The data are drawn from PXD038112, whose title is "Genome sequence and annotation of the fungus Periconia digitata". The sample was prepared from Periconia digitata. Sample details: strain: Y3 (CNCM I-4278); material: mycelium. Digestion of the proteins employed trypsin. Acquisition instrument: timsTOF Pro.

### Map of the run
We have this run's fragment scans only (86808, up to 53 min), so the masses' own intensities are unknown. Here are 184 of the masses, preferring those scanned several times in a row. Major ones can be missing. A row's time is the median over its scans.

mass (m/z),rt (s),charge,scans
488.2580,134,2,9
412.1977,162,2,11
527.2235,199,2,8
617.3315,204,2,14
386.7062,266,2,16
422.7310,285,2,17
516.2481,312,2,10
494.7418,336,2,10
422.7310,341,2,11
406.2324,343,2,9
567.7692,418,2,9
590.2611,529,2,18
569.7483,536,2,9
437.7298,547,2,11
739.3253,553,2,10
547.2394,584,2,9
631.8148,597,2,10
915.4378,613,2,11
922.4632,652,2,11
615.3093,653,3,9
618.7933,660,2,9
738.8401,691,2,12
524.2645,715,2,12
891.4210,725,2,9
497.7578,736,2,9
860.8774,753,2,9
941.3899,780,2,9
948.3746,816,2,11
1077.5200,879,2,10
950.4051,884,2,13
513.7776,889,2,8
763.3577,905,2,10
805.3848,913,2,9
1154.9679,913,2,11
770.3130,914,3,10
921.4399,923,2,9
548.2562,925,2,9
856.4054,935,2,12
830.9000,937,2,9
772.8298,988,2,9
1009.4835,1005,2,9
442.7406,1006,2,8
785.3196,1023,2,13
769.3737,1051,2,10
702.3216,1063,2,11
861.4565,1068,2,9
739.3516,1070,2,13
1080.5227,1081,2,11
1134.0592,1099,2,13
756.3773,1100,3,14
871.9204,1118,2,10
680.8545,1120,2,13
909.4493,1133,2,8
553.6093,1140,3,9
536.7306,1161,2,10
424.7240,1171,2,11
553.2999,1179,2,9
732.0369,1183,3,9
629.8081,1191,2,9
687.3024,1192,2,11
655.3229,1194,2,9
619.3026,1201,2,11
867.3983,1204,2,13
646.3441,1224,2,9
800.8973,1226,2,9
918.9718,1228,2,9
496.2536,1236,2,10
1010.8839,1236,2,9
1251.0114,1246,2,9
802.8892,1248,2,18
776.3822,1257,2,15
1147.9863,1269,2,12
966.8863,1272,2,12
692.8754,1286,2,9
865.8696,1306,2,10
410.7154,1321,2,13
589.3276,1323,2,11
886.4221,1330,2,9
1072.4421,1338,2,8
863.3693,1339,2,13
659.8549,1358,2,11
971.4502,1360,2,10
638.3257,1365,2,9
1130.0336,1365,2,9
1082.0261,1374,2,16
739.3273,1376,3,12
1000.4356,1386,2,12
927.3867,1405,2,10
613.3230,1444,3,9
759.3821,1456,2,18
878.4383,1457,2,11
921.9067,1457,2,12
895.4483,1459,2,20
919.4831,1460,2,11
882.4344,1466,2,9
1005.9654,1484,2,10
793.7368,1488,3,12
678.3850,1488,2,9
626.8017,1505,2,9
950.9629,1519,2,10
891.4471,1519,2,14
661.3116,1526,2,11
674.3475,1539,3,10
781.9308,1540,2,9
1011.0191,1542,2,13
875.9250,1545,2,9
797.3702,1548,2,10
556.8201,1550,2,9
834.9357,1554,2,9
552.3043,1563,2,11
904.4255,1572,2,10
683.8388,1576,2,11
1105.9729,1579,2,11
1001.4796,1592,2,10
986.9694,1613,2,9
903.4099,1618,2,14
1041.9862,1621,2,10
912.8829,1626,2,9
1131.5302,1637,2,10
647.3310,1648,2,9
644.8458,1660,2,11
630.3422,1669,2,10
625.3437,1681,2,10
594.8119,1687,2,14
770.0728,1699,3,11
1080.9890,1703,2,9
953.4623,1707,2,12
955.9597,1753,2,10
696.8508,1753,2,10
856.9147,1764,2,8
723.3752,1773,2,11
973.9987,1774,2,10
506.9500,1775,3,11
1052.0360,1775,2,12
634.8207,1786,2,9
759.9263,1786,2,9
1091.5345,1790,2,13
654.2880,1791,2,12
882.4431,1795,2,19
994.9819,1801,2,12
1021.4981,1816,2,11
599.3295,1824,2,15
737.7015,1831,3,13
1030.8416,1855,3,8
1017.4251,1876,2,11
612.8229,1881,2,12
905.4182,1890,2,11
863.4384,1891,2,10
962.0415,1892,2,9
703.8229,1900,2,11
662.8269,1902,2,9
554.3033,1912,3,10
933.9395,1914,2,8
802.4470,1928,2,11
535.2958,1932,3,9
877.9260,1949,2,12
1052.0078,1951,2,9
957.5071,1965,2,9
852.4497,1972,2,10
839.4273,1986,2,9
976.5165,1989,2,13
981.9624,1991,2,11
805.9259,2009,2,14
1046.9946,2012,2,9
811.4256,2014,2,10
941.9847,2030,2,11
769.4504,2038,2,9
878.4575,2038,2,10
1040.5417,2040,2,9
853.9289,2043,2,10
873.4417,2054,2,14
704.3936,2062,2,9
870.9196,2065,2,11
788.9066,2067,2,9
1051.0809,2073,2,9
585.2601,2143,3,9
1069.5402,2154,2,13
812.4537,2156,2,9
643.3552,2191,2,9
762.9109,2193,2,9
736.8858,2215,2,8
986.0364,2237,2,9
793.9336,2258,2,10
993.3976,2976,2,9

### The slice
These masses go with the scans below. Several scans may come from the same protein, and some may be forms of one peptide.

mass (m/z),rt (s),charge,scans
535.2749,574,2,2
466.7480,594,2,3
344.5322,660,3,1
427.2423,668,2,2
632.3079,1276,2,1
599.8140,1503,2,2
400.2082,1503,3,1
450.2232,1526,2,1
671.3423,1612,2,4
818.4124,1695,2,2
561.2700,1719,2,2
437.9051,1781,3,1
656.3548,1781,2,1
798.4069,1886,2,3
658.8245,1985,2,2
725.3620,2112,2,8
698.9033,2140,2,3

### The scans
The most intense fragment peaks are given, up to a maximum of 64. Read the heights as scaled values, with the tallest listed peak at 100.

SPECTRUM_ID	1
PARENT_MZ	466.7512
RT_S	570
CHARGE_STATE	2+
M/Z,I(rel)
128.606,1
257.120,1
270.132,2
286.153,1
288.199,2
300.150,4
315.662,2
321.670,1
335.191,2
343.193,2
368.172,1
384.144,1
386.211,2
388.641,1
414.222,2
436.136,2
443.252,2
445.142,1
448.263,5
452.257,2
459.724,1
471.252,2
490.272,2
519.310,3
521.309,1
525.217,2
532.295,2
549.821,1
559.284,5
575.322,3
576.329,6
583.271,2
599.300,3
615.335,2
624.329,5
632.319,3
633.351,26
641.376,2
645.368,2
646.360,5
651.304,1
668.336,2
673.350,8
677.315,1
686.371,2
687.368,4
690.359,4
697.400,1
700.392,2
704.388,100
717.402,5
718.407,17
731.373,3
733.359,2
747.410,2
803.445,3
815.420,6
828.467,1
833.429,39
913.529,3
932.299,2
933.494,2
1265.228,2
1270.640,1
Ions assigned:
704.39 → y8
833.43 → y9
633.35 → y7
576.33 → y6
815.42 → y9-H2O
300.15 → b3
687.37 → y8-NH3
519.31 → y5
615.34 → y7-H2O
343.19 → internal GALT
335.19 → y3
686.37 → y8-H2O
257.12 → internal AGGA
Proposed sequence: VEAGGALTSK
Estimated confidence: confident

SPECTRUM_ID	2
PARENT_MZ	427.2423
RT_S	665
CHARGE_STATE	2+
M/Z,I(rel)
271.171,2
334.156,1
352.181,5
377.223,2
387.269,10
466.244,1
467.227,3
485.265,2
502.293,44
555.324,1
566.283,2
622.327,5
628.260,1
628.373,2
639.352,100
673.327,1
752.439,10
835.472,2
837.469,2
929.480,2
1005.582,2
Ions assigned:
639.35 → y5
502.29 → y4
752.44 → y6
387.27 → y3
622.33 → y5-NH3
467.23 → b4
271.17 → y2-NH3
485.27 → y4-NH3
566.28 → b5
Proposed sequence: TLHDVLR
Estimated confidence: fairly confident

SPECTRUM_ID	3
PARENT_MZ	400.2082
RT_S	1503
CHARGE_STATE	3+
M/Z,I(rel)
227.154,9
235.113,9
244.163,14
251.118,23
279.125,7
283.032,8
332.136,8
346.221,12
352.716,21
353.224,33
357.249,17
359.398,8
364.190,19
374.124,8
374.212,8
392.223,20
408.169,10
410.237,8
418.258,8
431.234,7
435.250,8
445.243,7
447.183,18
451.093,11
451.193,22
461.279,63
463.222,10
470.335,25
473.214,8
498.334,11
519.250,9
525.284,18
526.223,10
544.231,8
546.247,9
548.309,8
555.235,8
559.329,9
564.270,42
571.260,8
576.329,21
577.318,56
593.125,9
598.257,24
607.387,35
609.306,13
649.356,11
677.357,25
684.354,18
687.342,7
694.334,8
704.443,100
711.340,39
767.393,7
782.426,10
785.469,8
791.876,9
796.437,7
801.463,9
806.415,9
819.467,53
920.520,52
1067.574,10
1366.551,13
Ions assigned:
704.44 → y6
819.47 → y7
920.52 → y8
607.39 → y5
470.34 → y4
251.12 → a2
451.19 → internal TDPH
525.28 → y9-H2O++
357.25 → y3
244.16 → y2
1067.57 → y9
801.46 → y7-H2O
227.15 → y4-NH3++
410.24 → y7++
Proposed sequence: MFTDPHLLPK
Estimated confidence: confident

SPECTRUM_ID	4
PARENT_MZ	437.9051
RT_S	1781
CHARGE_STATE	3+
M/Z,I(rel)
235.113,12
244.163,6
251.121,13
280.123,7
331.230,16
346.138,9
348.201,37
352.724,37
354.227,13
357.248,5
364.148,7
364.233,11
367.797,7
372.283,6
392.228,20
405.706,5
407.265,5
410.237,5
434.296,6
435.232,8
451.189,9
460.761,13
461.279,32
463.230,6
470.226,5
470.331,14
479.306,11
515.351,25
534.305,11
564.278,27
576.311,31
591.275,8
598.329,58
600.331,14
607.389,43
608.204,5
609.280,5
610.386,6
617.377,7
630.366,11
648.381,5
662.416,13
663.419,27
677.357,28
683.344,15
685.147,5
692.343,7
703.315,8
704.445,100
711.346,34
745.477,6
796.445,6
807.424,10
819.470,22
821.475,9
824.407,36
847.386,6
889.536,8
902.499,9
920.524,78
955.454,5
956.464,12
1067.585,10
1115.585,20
Relative to scan 3, the neutral mass is about 113.09 Da heavier. Shared peaks include that scan's y3, y4, y5, y6, y7, y7++, y8 and y9.
Ions assigned:
704.45 → y6
920.52 → y8
607.39 → y5
352.72 → y6++
348.20 → internal PHL
819.47 → y7
470.33 → y4
460.76 → y8++
364.23 → internal HLL
1067.59 → y9
902.50 → y8-H2O
451.19 → internal TDPH
346.14 → internal FTD-H2O
364.15 → internal FTD
463.23 → internal DPHL
244.16 → y2
410.24 → y7++
357.25 → y3
955.45 → b8
Proposed sequence: IMFTDPHLLPK
Estimated confidence: confident

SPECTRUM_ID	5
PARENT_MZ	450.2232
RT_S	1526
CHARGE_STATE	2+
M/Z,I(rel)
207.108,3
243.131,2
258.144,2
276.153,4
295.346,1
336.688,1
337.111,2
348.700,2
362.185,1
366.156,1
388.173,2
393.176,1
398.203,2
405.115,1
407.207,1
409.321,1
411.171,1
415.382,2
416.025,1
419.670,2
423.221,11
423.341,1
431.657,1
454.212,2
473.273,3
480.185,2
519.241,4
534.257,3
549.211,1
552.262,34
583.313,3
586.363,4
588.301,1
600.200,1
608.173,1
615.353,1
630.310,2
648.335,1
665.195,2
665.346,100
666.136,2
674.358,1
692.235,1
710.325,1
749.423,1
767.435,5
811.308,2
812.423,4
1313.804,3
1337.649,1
Ions assigned:
665.35 → y5
552.26 → y4
423.22 → y3
519.24 → internal IEFE
276.15 → y2
534.26 → y4-H2O
258.14 → y2-H2O
243.13 → internal IE
Proposed sequence: SFIEFEK
Estimated confidence: confident

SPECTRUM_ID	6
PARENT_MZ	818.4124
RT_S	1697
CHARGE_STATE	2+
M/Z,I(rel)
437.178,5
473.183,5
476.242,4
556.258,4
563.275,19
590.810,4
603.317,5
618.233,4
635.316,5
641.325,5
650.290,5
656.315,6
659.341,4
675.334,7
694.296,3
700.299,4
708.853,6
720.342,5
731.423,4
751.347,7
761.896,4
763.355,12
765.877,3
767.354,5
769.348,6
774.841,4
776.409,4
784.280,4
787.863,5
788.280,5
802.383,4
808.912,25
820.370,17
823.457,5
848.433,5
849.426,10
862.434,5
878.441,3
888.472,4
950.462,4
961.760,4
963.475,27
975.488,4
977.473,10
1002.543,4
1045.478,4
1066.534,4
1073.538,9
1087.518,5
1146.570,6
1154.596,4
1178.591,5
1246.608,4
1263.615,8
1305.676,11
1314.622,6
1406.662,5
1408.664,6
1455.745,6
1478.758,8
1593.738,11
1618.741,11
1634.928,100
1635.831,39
Ions assigned:
963.48 → y9
563.28 → y5
763.36 → y7
1073.54 → b11
1263.62 → y12
656.32 → b7-NH3
862.43 → y8
556.26 → b6-H2O
1246.61 → y12-NH3
Proposed sequence: ASITSNVTVEAPGFDK
Estimated confidence: fairly confident

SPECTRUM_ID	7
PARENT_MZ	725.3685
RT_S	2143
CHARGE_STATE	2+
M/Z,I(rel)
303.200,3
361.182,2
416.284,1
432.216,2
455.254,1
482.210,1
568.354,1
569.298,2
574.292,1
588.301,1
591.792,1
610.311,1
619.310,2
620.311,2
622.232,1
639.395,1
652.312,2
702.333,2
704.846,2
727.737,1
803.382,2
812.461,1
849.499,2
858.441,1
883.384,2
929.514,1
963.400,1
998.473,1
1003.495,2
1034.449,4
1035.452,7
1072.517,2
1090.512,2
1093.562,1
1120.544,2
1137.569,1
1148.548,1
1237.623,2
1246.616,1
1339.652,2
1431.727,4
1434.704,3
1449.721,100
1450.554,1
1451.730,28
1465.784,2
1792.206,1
Ions assigned:
1449.72 → p
1034.45 → b11
303.20 → y3
455.25 → b5
416.28 → y4
1137.57 → y12
639.40 → b7
1246.62 → b13
568.35 → b6
963.40 → b10
Proposed sequence: NVVAAIAGVDAIVGK, carrying an iron(III) ion in place of three protons (+52.911 Da) at an undetermined site
Estimated confidence: tentative

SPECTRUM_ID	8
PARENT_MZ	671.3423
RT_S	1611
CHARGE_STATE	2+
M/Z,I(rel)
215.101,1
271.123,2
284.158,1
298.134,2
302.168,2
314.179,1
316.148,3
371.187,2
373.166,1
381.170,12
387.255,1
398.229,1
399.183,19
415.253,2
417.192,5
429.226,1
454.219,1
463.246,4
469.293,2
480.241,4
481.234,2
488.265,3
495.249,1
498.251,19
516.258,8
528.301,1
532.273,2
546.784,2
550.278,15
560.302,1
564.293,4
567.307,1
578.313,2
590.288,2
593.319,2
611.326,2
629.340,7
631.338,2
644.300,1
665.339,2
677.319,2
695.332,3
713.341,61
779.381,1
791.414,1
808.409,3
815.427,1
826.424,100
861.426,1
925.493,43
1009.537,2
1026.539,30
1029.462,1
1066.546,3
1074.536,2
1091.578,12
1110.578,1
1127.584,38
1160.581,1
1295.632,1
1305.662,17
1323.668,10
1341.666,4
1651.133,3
Ions assigned:
826.42 → y7
713.34 → y6
925.49 → y8
1127.58 → y10
1026.54 → y9
498.25 → b5-H2O
399.18 → b4-H2O
550.28 → y5
516.26 → b5
629.34 → b6
417.19 → b4
463.25 → y4
564.29 → y10++
808.41 → y7-H2O
488.27 → a5
316.15 → b3
695.33 → y6-H2O
532.27 → y5-H2O
302.17 → internal VTT
415.25 → internal TTVI
298.13 → b3-H2O
284.16 → internal VTT-H2O
861.43 → b8-H2O
215.10 → b2
Proposed sequence: DVTTVIYSTTNK
Estimated confidence: confident

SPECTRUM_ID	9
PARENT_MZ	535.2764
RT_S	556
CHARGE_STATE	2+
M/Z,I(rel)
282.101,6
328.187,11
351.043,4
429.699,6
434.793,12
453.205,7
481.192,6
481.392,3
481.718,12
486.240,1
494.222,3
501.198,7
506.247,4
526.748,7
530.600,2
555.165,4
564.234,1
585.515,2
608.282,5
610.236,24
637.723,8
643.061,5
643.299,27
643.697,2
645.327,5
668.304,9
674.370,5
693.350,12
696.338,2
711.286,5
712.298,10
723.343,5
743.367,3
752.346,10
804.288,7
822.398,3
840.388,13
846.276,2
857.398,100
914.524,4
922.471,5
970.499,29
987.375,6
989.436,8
Ions assigned:
857.40 → y7
970.50 → y8
643.30 → y5
840.39 → y7-NH3
693.35 → b6
328.19 → b3
506.25 → y4
822.40 → b7
Proposed sequence: VIDVHEETK
Estimated confidence: confident

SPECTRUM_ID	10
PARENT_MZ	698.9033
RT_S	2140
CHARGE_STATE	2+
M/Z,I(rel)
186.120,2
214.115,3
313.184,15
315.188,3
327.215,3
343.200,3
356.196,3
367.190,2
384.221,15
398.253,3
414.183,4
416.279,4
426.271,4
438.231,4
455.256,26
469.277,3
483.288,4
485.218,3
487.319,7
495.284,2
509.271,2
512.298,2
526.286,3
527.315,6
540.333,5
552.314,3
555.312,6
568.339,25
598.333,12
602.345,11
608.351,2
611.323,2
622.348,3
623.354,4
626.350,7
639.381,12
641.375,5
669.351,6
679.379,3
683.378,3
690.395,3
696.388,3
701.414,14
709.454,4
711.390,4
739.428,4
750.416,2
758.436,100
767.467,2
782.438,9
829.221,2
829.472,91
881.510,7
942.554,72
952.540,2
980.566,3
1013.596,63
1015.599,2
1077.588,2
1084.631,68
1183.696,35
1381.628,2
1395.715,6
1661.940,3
Ions assigned:
758.44 → y8
829.47 → y9
942.55 → y10
1084.63 → y12
1013.60 → y11
1183.70 → y13
455.26 → b5
568.34 → b6
313.18 → b3
384.22 → b4
701.41 → y7
639.38 → b7
602.35 → y6
487.32 → y5
416.28 → y4
438.23 → b5-NH3
214.12 → b2
690.40 → p-NH3++
679.38 → b8-NH3
622.35 → b7-NH3
367.19 → b4-NH3
1077.59 → b12-NH3
186.12 → a2
Proposed sequence: NVVAAIAGVDAIVGK
Estimated confidence: confident

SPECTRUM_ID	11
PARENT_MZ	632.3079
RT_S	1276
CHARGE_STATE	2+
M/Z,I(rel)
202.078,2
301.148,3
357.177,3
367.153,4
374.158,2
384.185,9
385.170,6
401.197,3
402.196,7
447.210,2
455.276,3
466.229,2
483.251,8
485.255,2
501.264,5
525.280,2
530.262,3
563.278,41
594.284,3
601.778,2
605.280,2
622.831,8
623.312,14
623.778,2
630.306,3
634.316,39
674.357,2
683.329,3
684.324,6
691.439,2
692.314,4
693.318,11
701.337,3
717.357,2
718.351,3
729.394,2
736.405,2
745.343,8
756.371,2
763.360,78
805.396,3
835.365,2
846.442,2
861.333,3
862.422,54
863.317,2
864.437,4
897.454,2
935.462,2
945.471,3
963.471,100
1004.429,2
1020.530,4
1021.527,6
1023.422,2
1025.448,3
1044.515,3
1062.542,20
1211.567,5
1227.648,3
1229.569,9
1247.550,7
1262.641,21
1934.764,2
Compared with scan 6, this peptide measures about 372.21 Da lighter. Shared peaks include scan 6's y5, y7, y8 and y9. Shifted by that mass: scan 6's b11 to 701.34 (b7 here).
Ions assigned:
963.47 → y9
763.36 → y7
862.42 → y8
563.28 → y5
634.32 → y6
1062.54 → y10
623.31 → p-H2O++
384.19 → b4-H2O
745.34 → y7-H2O
483.25 → b5-H2O
402.20 → b4
385.17 → b4-NH3
684.32 → b7-NH3
501.26 → b5
301.15 → b3
945.47 → y9-H2O
630.31 → b6
701.34 → b7
683.33 → b7-H2O
202.08 → b2
466.23 → y4
Proposed sequence: SNVTVEAPGFDK
Estimated confidence: confident

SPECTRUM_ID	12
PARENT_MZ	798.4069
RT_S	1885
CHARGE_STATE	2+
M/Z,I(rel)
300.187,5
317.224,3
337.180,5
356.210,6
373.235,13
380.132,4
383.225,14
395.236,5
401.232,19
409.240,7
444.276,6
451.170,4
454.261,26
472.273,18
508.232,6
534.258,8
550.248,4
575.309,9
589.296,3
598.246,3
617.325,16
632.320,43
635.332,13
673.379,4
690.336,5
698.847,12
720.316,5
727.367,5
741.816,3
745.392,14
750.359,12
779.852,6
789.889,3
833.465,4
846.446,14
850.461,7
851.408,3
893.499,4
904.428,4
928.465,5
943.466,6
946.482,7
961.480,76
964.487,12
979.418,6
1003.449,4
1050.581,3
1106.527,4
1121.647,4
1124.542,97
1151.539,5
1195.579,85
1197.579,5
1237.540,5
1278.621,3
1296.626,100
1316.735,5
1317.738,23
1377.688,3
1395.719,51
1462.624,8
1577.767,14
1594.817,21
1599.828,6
Ions assigned:
1296.63 → y12
1124.54 → y10
1195.58 → y11
961.48 → y9
1395.72 → y13
632.32 → y6
454.26 → b5-H2O
401.23 → b4
472.27 → b5
617.33 → b6-H2O
745.39 → y7
846.45 → y8
383.23 → b4-H2O
635.33 → b6
750.36 → b7
964.49 → b9
575.31 → y5
946.48 → b9-H2O
444.28 → a5
943.47 → y9-H2O
300.19 → b3
1106.53 → y10-H2O
789.89 → p-NH3++
851.41 → b8
1377.69 → y13-H2O
317.22 → y3
589.30 → y11-H2O++
1278.62 → y12-H2O
Proposed sequence: SIVTAYDTLGEEGLK
Estimated confidence: confident

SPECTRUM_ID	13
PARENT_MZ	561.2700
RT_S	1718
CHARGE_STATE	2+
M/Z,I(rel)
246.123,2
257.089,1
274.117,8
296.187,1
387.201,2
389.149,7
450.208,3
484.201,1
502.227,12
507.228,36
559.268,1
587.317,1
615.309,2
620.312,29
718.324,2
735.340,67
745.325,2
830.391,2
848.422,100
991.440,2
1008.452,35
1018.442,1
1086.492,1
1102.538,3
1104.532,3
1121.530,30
Ions assigned:
848.42 → y8
735.34 → y7
507.23 → y5
1008.45 → y9
1121.53 → p
620.31 → y6
502.23 → b4
274.12 → b2
450.21 → y4
387.20 → b3
246.12 → a2
615.31 → b5
587.32 → a5
Proposed sequence: LC[Carbamidomethyl]LDIGSGMR
Estimated confidence: confident

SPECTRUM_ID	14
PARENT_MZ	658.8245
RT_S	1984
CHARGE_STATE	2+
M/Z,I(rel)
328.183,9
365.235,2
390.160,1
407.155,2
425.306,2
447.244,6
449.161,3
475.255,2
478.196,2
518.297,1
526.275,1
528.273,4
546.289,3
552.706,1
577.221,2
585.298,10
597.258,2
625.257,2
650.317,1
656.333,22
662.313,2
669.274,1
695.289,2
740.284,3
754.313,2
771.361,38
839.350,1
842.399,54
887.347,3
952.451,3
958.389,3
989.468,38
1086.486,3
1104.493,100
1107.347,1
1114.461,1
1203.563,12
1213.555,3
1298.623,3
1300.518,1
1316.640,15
Ions assigned:
1104.49 → y10
842.40 → y8
771.36 → y7
989.47 → y9
656.33 → y6
1316.64 → p
1203.56 → y11
585.30 → y5
328.18 → b3
528.27 → y4
1086.49 → y10-H2O
449.16 → internal DFAD
546.29 → b5
475.26 → b4
407.16 → internal DAGY
518.30 → a5
650.32 → p-NH3++
Proposed sequence: LVDFADAGYFAK
Estimated confidence: confident

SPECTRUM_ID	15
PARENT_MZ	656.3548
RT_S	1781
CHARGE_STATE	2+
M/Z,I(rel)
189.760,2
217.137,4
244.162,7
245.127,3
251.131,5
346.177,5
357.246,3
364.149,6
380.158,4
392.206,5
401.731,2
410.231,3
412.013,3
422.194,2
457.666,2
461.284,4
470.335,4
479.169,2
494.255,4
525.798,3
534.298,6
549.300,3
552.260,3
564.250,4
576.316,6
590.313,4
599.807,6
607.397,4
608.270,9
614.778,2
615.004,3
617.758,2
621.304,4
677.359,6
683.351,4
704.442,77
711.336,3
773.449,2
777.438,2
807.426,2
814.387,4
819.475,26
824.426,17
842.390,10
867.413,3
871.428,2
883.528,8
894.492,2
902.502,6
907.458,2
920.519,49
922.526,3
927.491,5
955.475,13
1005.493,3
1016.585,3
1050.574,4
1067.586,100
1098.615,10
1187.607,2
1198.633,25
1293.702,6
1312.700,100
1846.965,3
The same neutral mass as scan 4, in a different charge state and at about the same time. Recurring here: that scan's y2, y3, y4, y5, y6, y7, y8 and y9.
Ions assigned:
1067.59 → y9
704.44 → y6
920.52 → y8
819.48 → y7
1198.63 → y10
955.48 → b8
842.39 → b7
608.27 → b5
244.16 → y2
534.30 → y9++
364.15 → internal FTD
902.50 → y8-H2O
599.81 → y10++
392.21 → b3
461.28 → internal PHLL
607.40 → y5
217.14 → a2
814.39 → a7
1050.57 → y9-NH3
470.34 → y4
357.25 → y3
245.13 → b2
401.73 → y7-NH3++
Proposed sequence: IMFTDPHLLPK
Estimated confidence: confident

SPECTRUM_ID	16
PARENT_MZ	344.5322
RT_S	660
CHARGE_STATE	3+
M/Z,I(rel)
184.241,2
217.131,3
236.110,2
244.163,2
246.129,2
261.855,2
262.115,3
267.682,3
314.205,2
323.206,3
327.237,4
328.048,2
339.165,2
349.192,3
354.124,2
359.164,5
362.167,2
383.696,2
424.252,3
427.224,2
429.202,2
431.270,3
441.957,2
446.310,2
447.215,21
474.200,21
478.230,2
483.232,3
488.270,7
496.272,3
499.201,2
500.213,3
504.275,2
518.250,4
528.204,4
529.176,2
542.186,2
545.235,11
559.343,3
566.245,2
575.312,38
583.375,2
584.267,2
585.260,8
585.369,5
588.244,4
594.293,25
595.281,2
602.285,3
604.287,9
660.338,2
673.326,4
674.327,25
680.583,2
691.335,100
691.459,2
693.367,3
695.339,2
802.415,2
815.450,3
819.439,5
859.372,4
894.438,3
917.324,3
Ions assigned:
691.34 → y6
594.29 → y5
447.22 → y4
545.24 → internal PFNDA
819.44 → y7
585.37 → b5
673.33 → y6-H2O
262.12 → internal FN
429.20 → y4-H2O
802.42 → y7-NH3
Proposed sequence: LVKPFNDAK
Estimated confidence: confident

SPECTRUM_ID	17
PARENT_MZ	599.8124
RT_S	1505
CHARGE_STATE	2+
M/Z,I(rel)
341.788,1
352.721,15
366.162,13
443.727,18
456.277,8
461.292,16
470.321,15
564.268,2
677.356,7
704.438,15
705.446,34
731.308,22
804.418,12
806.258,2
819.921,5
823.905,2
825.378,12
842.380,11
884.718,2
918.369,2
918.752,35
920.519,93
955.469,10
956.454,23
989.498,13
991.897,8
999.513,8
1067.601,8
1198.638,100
Compared with scan 4, the neutral mass is about 113.08 Da lighter. The peaks in common include scan 4's y6, y6++, y8 and y9. Moved by the same mass: that scan's b8 to 842.38 (b7 here).
Ions assigned:
920.52 → y8
704.44 → y6
352.72 → y6++
842.38 → b7
955.47 → b8
1067.60 → y9
Proposed sequence: MFTDPHLLPK
Estimated confidence: confident

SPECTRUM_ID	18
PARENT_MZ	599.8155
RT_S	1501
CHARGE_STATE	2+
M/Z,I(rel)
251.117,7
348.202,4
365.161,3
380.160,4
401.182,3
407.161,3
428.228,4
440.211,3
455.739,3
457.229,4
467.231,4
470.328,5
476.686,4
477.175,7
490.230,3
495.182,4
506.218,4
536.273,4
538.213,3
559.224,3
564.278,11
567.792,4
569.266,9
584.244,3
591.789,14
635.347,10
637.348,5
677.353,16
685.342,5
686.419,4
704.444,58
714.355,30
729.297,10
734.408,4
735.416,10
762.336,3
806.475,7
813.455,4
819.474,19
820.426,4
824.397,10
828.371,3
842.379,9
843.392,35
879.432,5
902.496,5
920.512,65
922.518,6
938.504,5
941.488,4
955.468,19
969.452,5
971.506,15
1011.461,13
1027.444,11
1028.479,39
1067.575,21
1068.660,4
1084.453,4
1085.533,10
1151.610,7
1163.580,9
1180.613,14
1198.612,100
Same precursor as scan 17 and at about the same time. Recurring here: scan 17's b7, b8, y6 and y8.
Ions assigned:
1198.61 → p
920.51 → y8
704.44 → y6
1067.58 → y9
955.47 → b8
819.47 → y7
729.30 → b6
842.38 → b7
251.12 → a2
477.18 → b4-H2O
470.33 → y4
902.50 → y8-H2O
495.18 → b4
348.20 → internal PHL
380.16 → b3
365.16 → b6++
Proposed sequence: MFTDPHLLPK
Estimated confidence: confident

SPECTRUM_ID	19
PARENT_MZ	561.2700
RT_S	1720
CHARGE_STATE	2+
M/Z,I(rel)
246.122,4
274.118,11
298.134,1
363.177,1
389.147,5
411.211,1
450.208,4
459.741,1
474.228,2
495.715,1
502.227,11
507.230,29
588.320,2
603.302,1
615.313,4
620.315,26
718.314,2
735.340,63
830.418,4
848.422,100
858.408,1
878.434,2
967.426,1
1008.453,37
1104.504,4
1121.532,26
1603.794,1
Same precursor as scan 13 and at about the same time. The peaks in common include that scan's b4, b5, y4, y5, y6, y7, y8 and y9.
Ions assigned:
848.42 → y8
735.34 → y7
1008.45 → y9
507.23 → y5
1121.53 → p
620.32 → y6
274.12 → b2
502.23 → b4
389.15 → internal C[Carbamidomethyl]LD
615.31 → b5
450.21 → y4
246.12 → a2
830.42 → y8-H2O
718.31 → y7-NH3
363.18 → y3
Proposed sequence: LC[Carbamidomethyl]LDIGSGMR
Estimated confidence: confident

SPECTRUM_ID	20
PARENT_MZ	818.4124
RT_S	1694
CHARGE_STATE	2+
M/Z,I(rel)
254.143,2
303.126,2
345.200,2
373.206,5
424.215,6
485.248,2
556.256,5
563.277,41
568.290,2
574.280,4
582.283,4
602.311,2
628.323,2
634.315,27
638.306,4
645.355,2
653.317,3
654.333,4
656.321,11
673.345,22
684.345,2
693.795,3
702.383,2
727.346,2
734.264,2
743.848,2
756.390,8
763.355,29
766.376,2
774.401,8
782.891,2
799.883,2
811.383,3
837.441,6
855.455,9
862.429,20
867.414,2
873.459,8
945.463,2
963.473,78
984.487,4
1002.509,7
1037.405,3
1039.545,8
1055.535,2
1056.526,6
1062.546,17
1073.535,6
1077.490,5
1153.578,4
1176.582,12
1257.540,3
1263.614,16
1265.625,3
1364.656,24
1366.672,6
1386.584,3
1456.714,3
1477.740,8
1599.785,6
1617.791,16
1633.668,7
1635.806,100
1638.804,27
Same precursor as scan 6 and at about the same time. Shared peaks include scan 6's b11, y5, y7, y8, y9 and y12.
Ions assigned:
1635.81 → p
963.47 → y9
563.28 → y5
763.36 → y7
634.32 → y6
1364.66 → y13
673.35 → b7
862.43 → y8
1062.55 → y10
1263.61 → y12
1176.58 → y11
656.32 → b7-NH3
855.46 → b9-H2O
756.39 → b8-H2O
774.40 → b8
873.46 → b9
1477.74 → y14
1002.51 → b10
1073.54 → b11
1056.53 → b11-NH3
373.21 → b4
574.28 → b6
1153.58 → b12-NH3
984.49 → b10-H2O
645.36 → a7
782.89 → y15++
303.13 → internal TSN
945.46 → y9-H2O
1055.54 → b11-H2O
Proposed sequence: ASITSNVTVEAPGFDK
Estimated confidence: confident

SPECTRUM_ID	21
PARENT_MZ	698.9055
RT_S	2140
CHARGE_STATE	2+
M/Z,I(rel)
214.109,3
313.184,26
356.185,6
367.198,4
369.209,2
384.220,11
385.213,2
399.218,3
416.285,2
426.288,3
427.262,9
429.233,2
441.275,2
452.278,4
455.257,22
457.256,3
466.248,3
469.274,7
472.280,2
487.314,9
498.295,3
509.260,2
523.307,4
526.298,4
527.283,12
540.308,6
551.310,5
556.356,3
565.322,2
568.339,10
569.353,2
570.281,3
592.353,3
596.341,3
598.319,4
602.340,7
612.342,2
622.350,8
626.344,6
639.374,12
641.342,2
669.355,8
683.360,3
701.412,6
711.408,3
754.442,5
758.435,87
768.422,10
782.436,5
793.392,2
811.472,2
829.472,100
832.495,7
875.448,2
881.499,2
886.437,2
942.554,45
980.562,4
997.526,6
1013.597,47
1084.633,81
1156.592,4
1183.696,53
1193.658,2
Same precursor as scan 10 and at about the same time. Shared peaks include that scan's y6, y7, y8, y9, y10, y11, y12 and y13.
Ions assigned:
829.47 → y9
758.44 → y8
1084.63 → y12
1183.70 → y13
1013.60 → y11
942.55 → y10
313.18 → b3
455.26 → b5
639.37 → b7
384.22 → b4
568.34 → b6
427.26 → a5
487.31 → y5
622.35 → b7-NH3
602.34 → y6
701.41 → y7
551.31 → b6-NH3
367.20 → b4-NH3
399.22 → internal VDAI
498.30 → y11-H2O++
592.35 → y13++
811.47 → y9-H2O
416.29 → y4
Proposed sequence: NVVAAIAGVDAIVGK
Estimated confidence: confident

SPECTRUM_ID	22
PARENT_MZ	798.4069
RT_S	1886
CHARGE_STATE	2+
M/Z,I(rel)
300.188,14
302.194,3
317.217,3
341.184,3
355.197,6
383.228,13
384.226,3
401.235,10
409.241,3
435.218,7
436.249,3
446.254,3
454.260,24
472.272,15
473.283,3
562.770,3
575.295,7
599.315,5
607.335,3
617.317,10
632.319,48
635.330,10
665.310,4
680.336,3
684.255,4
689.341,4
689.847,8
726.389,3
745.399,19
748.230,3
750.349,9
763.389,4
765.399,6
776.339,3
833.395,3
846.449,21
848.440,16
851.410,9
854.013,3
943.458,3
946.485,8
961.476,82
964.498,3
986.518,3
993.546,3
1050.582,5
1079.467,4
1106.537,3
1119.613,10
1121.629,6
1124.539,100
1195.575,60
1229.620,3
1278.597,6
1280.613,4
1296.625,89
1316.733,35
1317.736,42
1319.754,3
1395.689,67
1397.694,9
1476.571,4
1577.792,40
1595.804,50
Same precursor as scan 12 and at about the same time. The peaks in common include that scan's y6, y7, y8, y9, y10, y11, y12 and y13.
Ions assigned:
1124.54 → y10
1296.63 → y12
961.48 → y9
1395.69 → y13
1195.58 → y11
1595.80 → p
632.32 → y6
454.26 → b5-H2O
846.45 → y8
745.40 → y7
472.27 → b5
300.19 → b3
383.23 → b4-H2O
617.32 → b6-H2O
635.33 → b6
401.24 → b4
750.35 → b7
851.41 → b8
689.85 → y13-NH3++
946.49 → b9-H2O
435.22 → internal VTAY
575.30 → y5
1278.60 → y12-H2O
689.34 → y13-H2O++
833.40 → b8-H2O
562.77 → y10++
446.25 → y4
607.34 → a6
943.46 → y9-H2O
1106.54 → y10-H2O
317.22 → y3
964.50 → b9
Proposed sequence: SIVTAYDTLGEEGLK
Estimated confidence: confident

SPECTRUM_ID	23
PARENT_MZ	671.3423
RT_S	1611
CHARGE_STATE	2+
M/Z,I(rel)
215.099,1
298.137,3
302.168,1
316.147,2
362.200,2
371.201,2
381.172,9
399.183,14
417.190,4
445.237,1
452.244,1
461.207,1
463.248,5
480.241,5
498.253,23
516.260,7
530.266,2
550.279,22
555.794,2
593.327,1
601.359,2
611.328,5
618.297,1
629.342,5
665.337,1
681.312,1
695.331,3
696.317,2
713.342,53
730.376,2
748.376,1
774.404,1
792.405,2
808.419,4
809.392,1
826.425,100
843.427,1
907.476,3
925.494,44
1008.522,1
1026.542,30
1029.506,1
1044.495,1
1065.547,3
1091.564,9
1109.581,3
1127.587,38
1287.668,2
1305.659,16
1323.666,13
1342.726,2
The same precursor as scan 8 and at about the same time. Recurring here: that scan's b6, y4, y5, y6, y7, y8, y9 and y10.
Ions assigned:
826.43 → y7
713.34 → y6
925.49 → y8
1127.59 → y10
1026.54 → y9
498.25 → b5-H2O
550.28 → y5
399.18 → b4-H2O
516.26 → b5
463.25 → y4
611.33 → b6-H2O
629.34 → b6
808.42 → y7-H2O
417.19 → b4
695.33 → y6-H2O
907.48 → y8-H2O
1109.58 → y10-H2O
298.14 → b3-H2O
316.15 → b3
362.20 → y3
792.41 → b7
696.32 → y6-NH3
1008.52 → y9-H2O
302.17 → internal VTT
215.10 → b2
445.24 → y4-H2O
774.40 → b7-H2O
809.39 → y7-NH3
Proposed sequence: DVTTVIYSTTNK
Estimated confidence: confident

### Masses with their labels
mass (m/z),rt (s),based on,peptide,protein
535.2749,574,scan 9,VIDVHEETK,AMP-dependent synthetase/ligase domain-containing protein (A0A9W4XQP1)
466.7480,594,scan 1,VEAGGALTSK,AMP-dependent synthetase/ligase domain-containing protein (A0A9W4XQP1)
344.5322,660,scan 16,LVKPFNDAK,AMP-dependent synthetase/ligase domain-containing protein (A0A9W4XQP1)
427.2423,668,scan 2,TLHDVLR,AMP-dependent synthetase/ligase domain-containing protein (A0A9W4XQP1)
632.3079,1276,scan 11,SNVTVEAPGFDK,AMP-dependent synthetase/ligase domain-containing protein (A0A9W4XQP1)
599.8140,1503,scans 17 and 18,MFTDPHLLPK,AMP-dependent synthetase/ligase domain-containing protein (A0A9W4XQP1)
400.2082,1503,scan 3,MFTDPHLLPK,AMP-dependent synthetase/ligase domain-containing protein (A0A9W4XQP1)
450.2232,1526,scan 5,SFIEFEK,AMP-dependent synthetase/ligase domain-containing protein (A0A9W4XQP1)
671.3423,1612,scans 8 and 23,DVTTVIYSTTNK,AMP-dependent synthetase/ligase domain-containing protein (A0A9W4XQP1)
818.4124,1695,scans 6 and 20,ASITSNVTVEAPGFDK,AMP-dependent synthetase/ligase domain-containing protein (A0A9W4XQP1)
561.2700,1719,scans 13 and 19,LC[Carbamidomethyl]LDIGSGMR,AMP-dependent synthetase/ligase domain-containing protein (A0A9W4XQP1)
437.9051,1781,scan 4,IMFTDPHLLPK,AMP-dependent synthetase/ligase domain-containing protein (A0A9W4XQP1)
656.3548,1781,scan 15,IMFTDPHLLPK,AMP-dependent synthetase/ligase domain-containing protein (A0A9W4XQP1)
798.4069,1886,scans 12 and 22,SIVTAYDTLGEEGLK,AMP-dependent synthetase/ligase domain-containing protein (A0A9W4XQP1)
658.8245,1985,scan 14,LVDFADAGYFAK,AMP-dependent synthetase/ligase domain-containing protein (A0A9W4XQP1)
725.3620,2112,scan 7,NVVAAIAGVDAIVGK with an iron(III) ion in place of three protons (+52.911 Da) (unlocalised) (only a guess),"AMP-dependent synthetase/ligase domain-containing protein (A0A9W4XQP1), if the peptide is right"
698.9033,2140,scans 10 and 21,NVVAAIAGVDAIVGK,AMP-dependent synthetase/ligase domain-containing protein (A0A9W4XQP1)

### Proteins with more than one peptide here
- Scans 1, 2, 3, 4, 5, 6, 8, 9, 10, 11, 12, 13, 14, 15, 16, 17, 18, 19, 20, 21, 22 and 23: 14 peptides of AMP-dependent synthetase/ligase domain-containing protein (PDIGIT_LOCUS10253, A0A9W4XQP1). These scans cover residues 14-29, 56-62, 79-87, 116-132, 165-179, 189-220, 285-299, 378-387 and 488-499 of its 695 residues. Scan 7 may belong here too.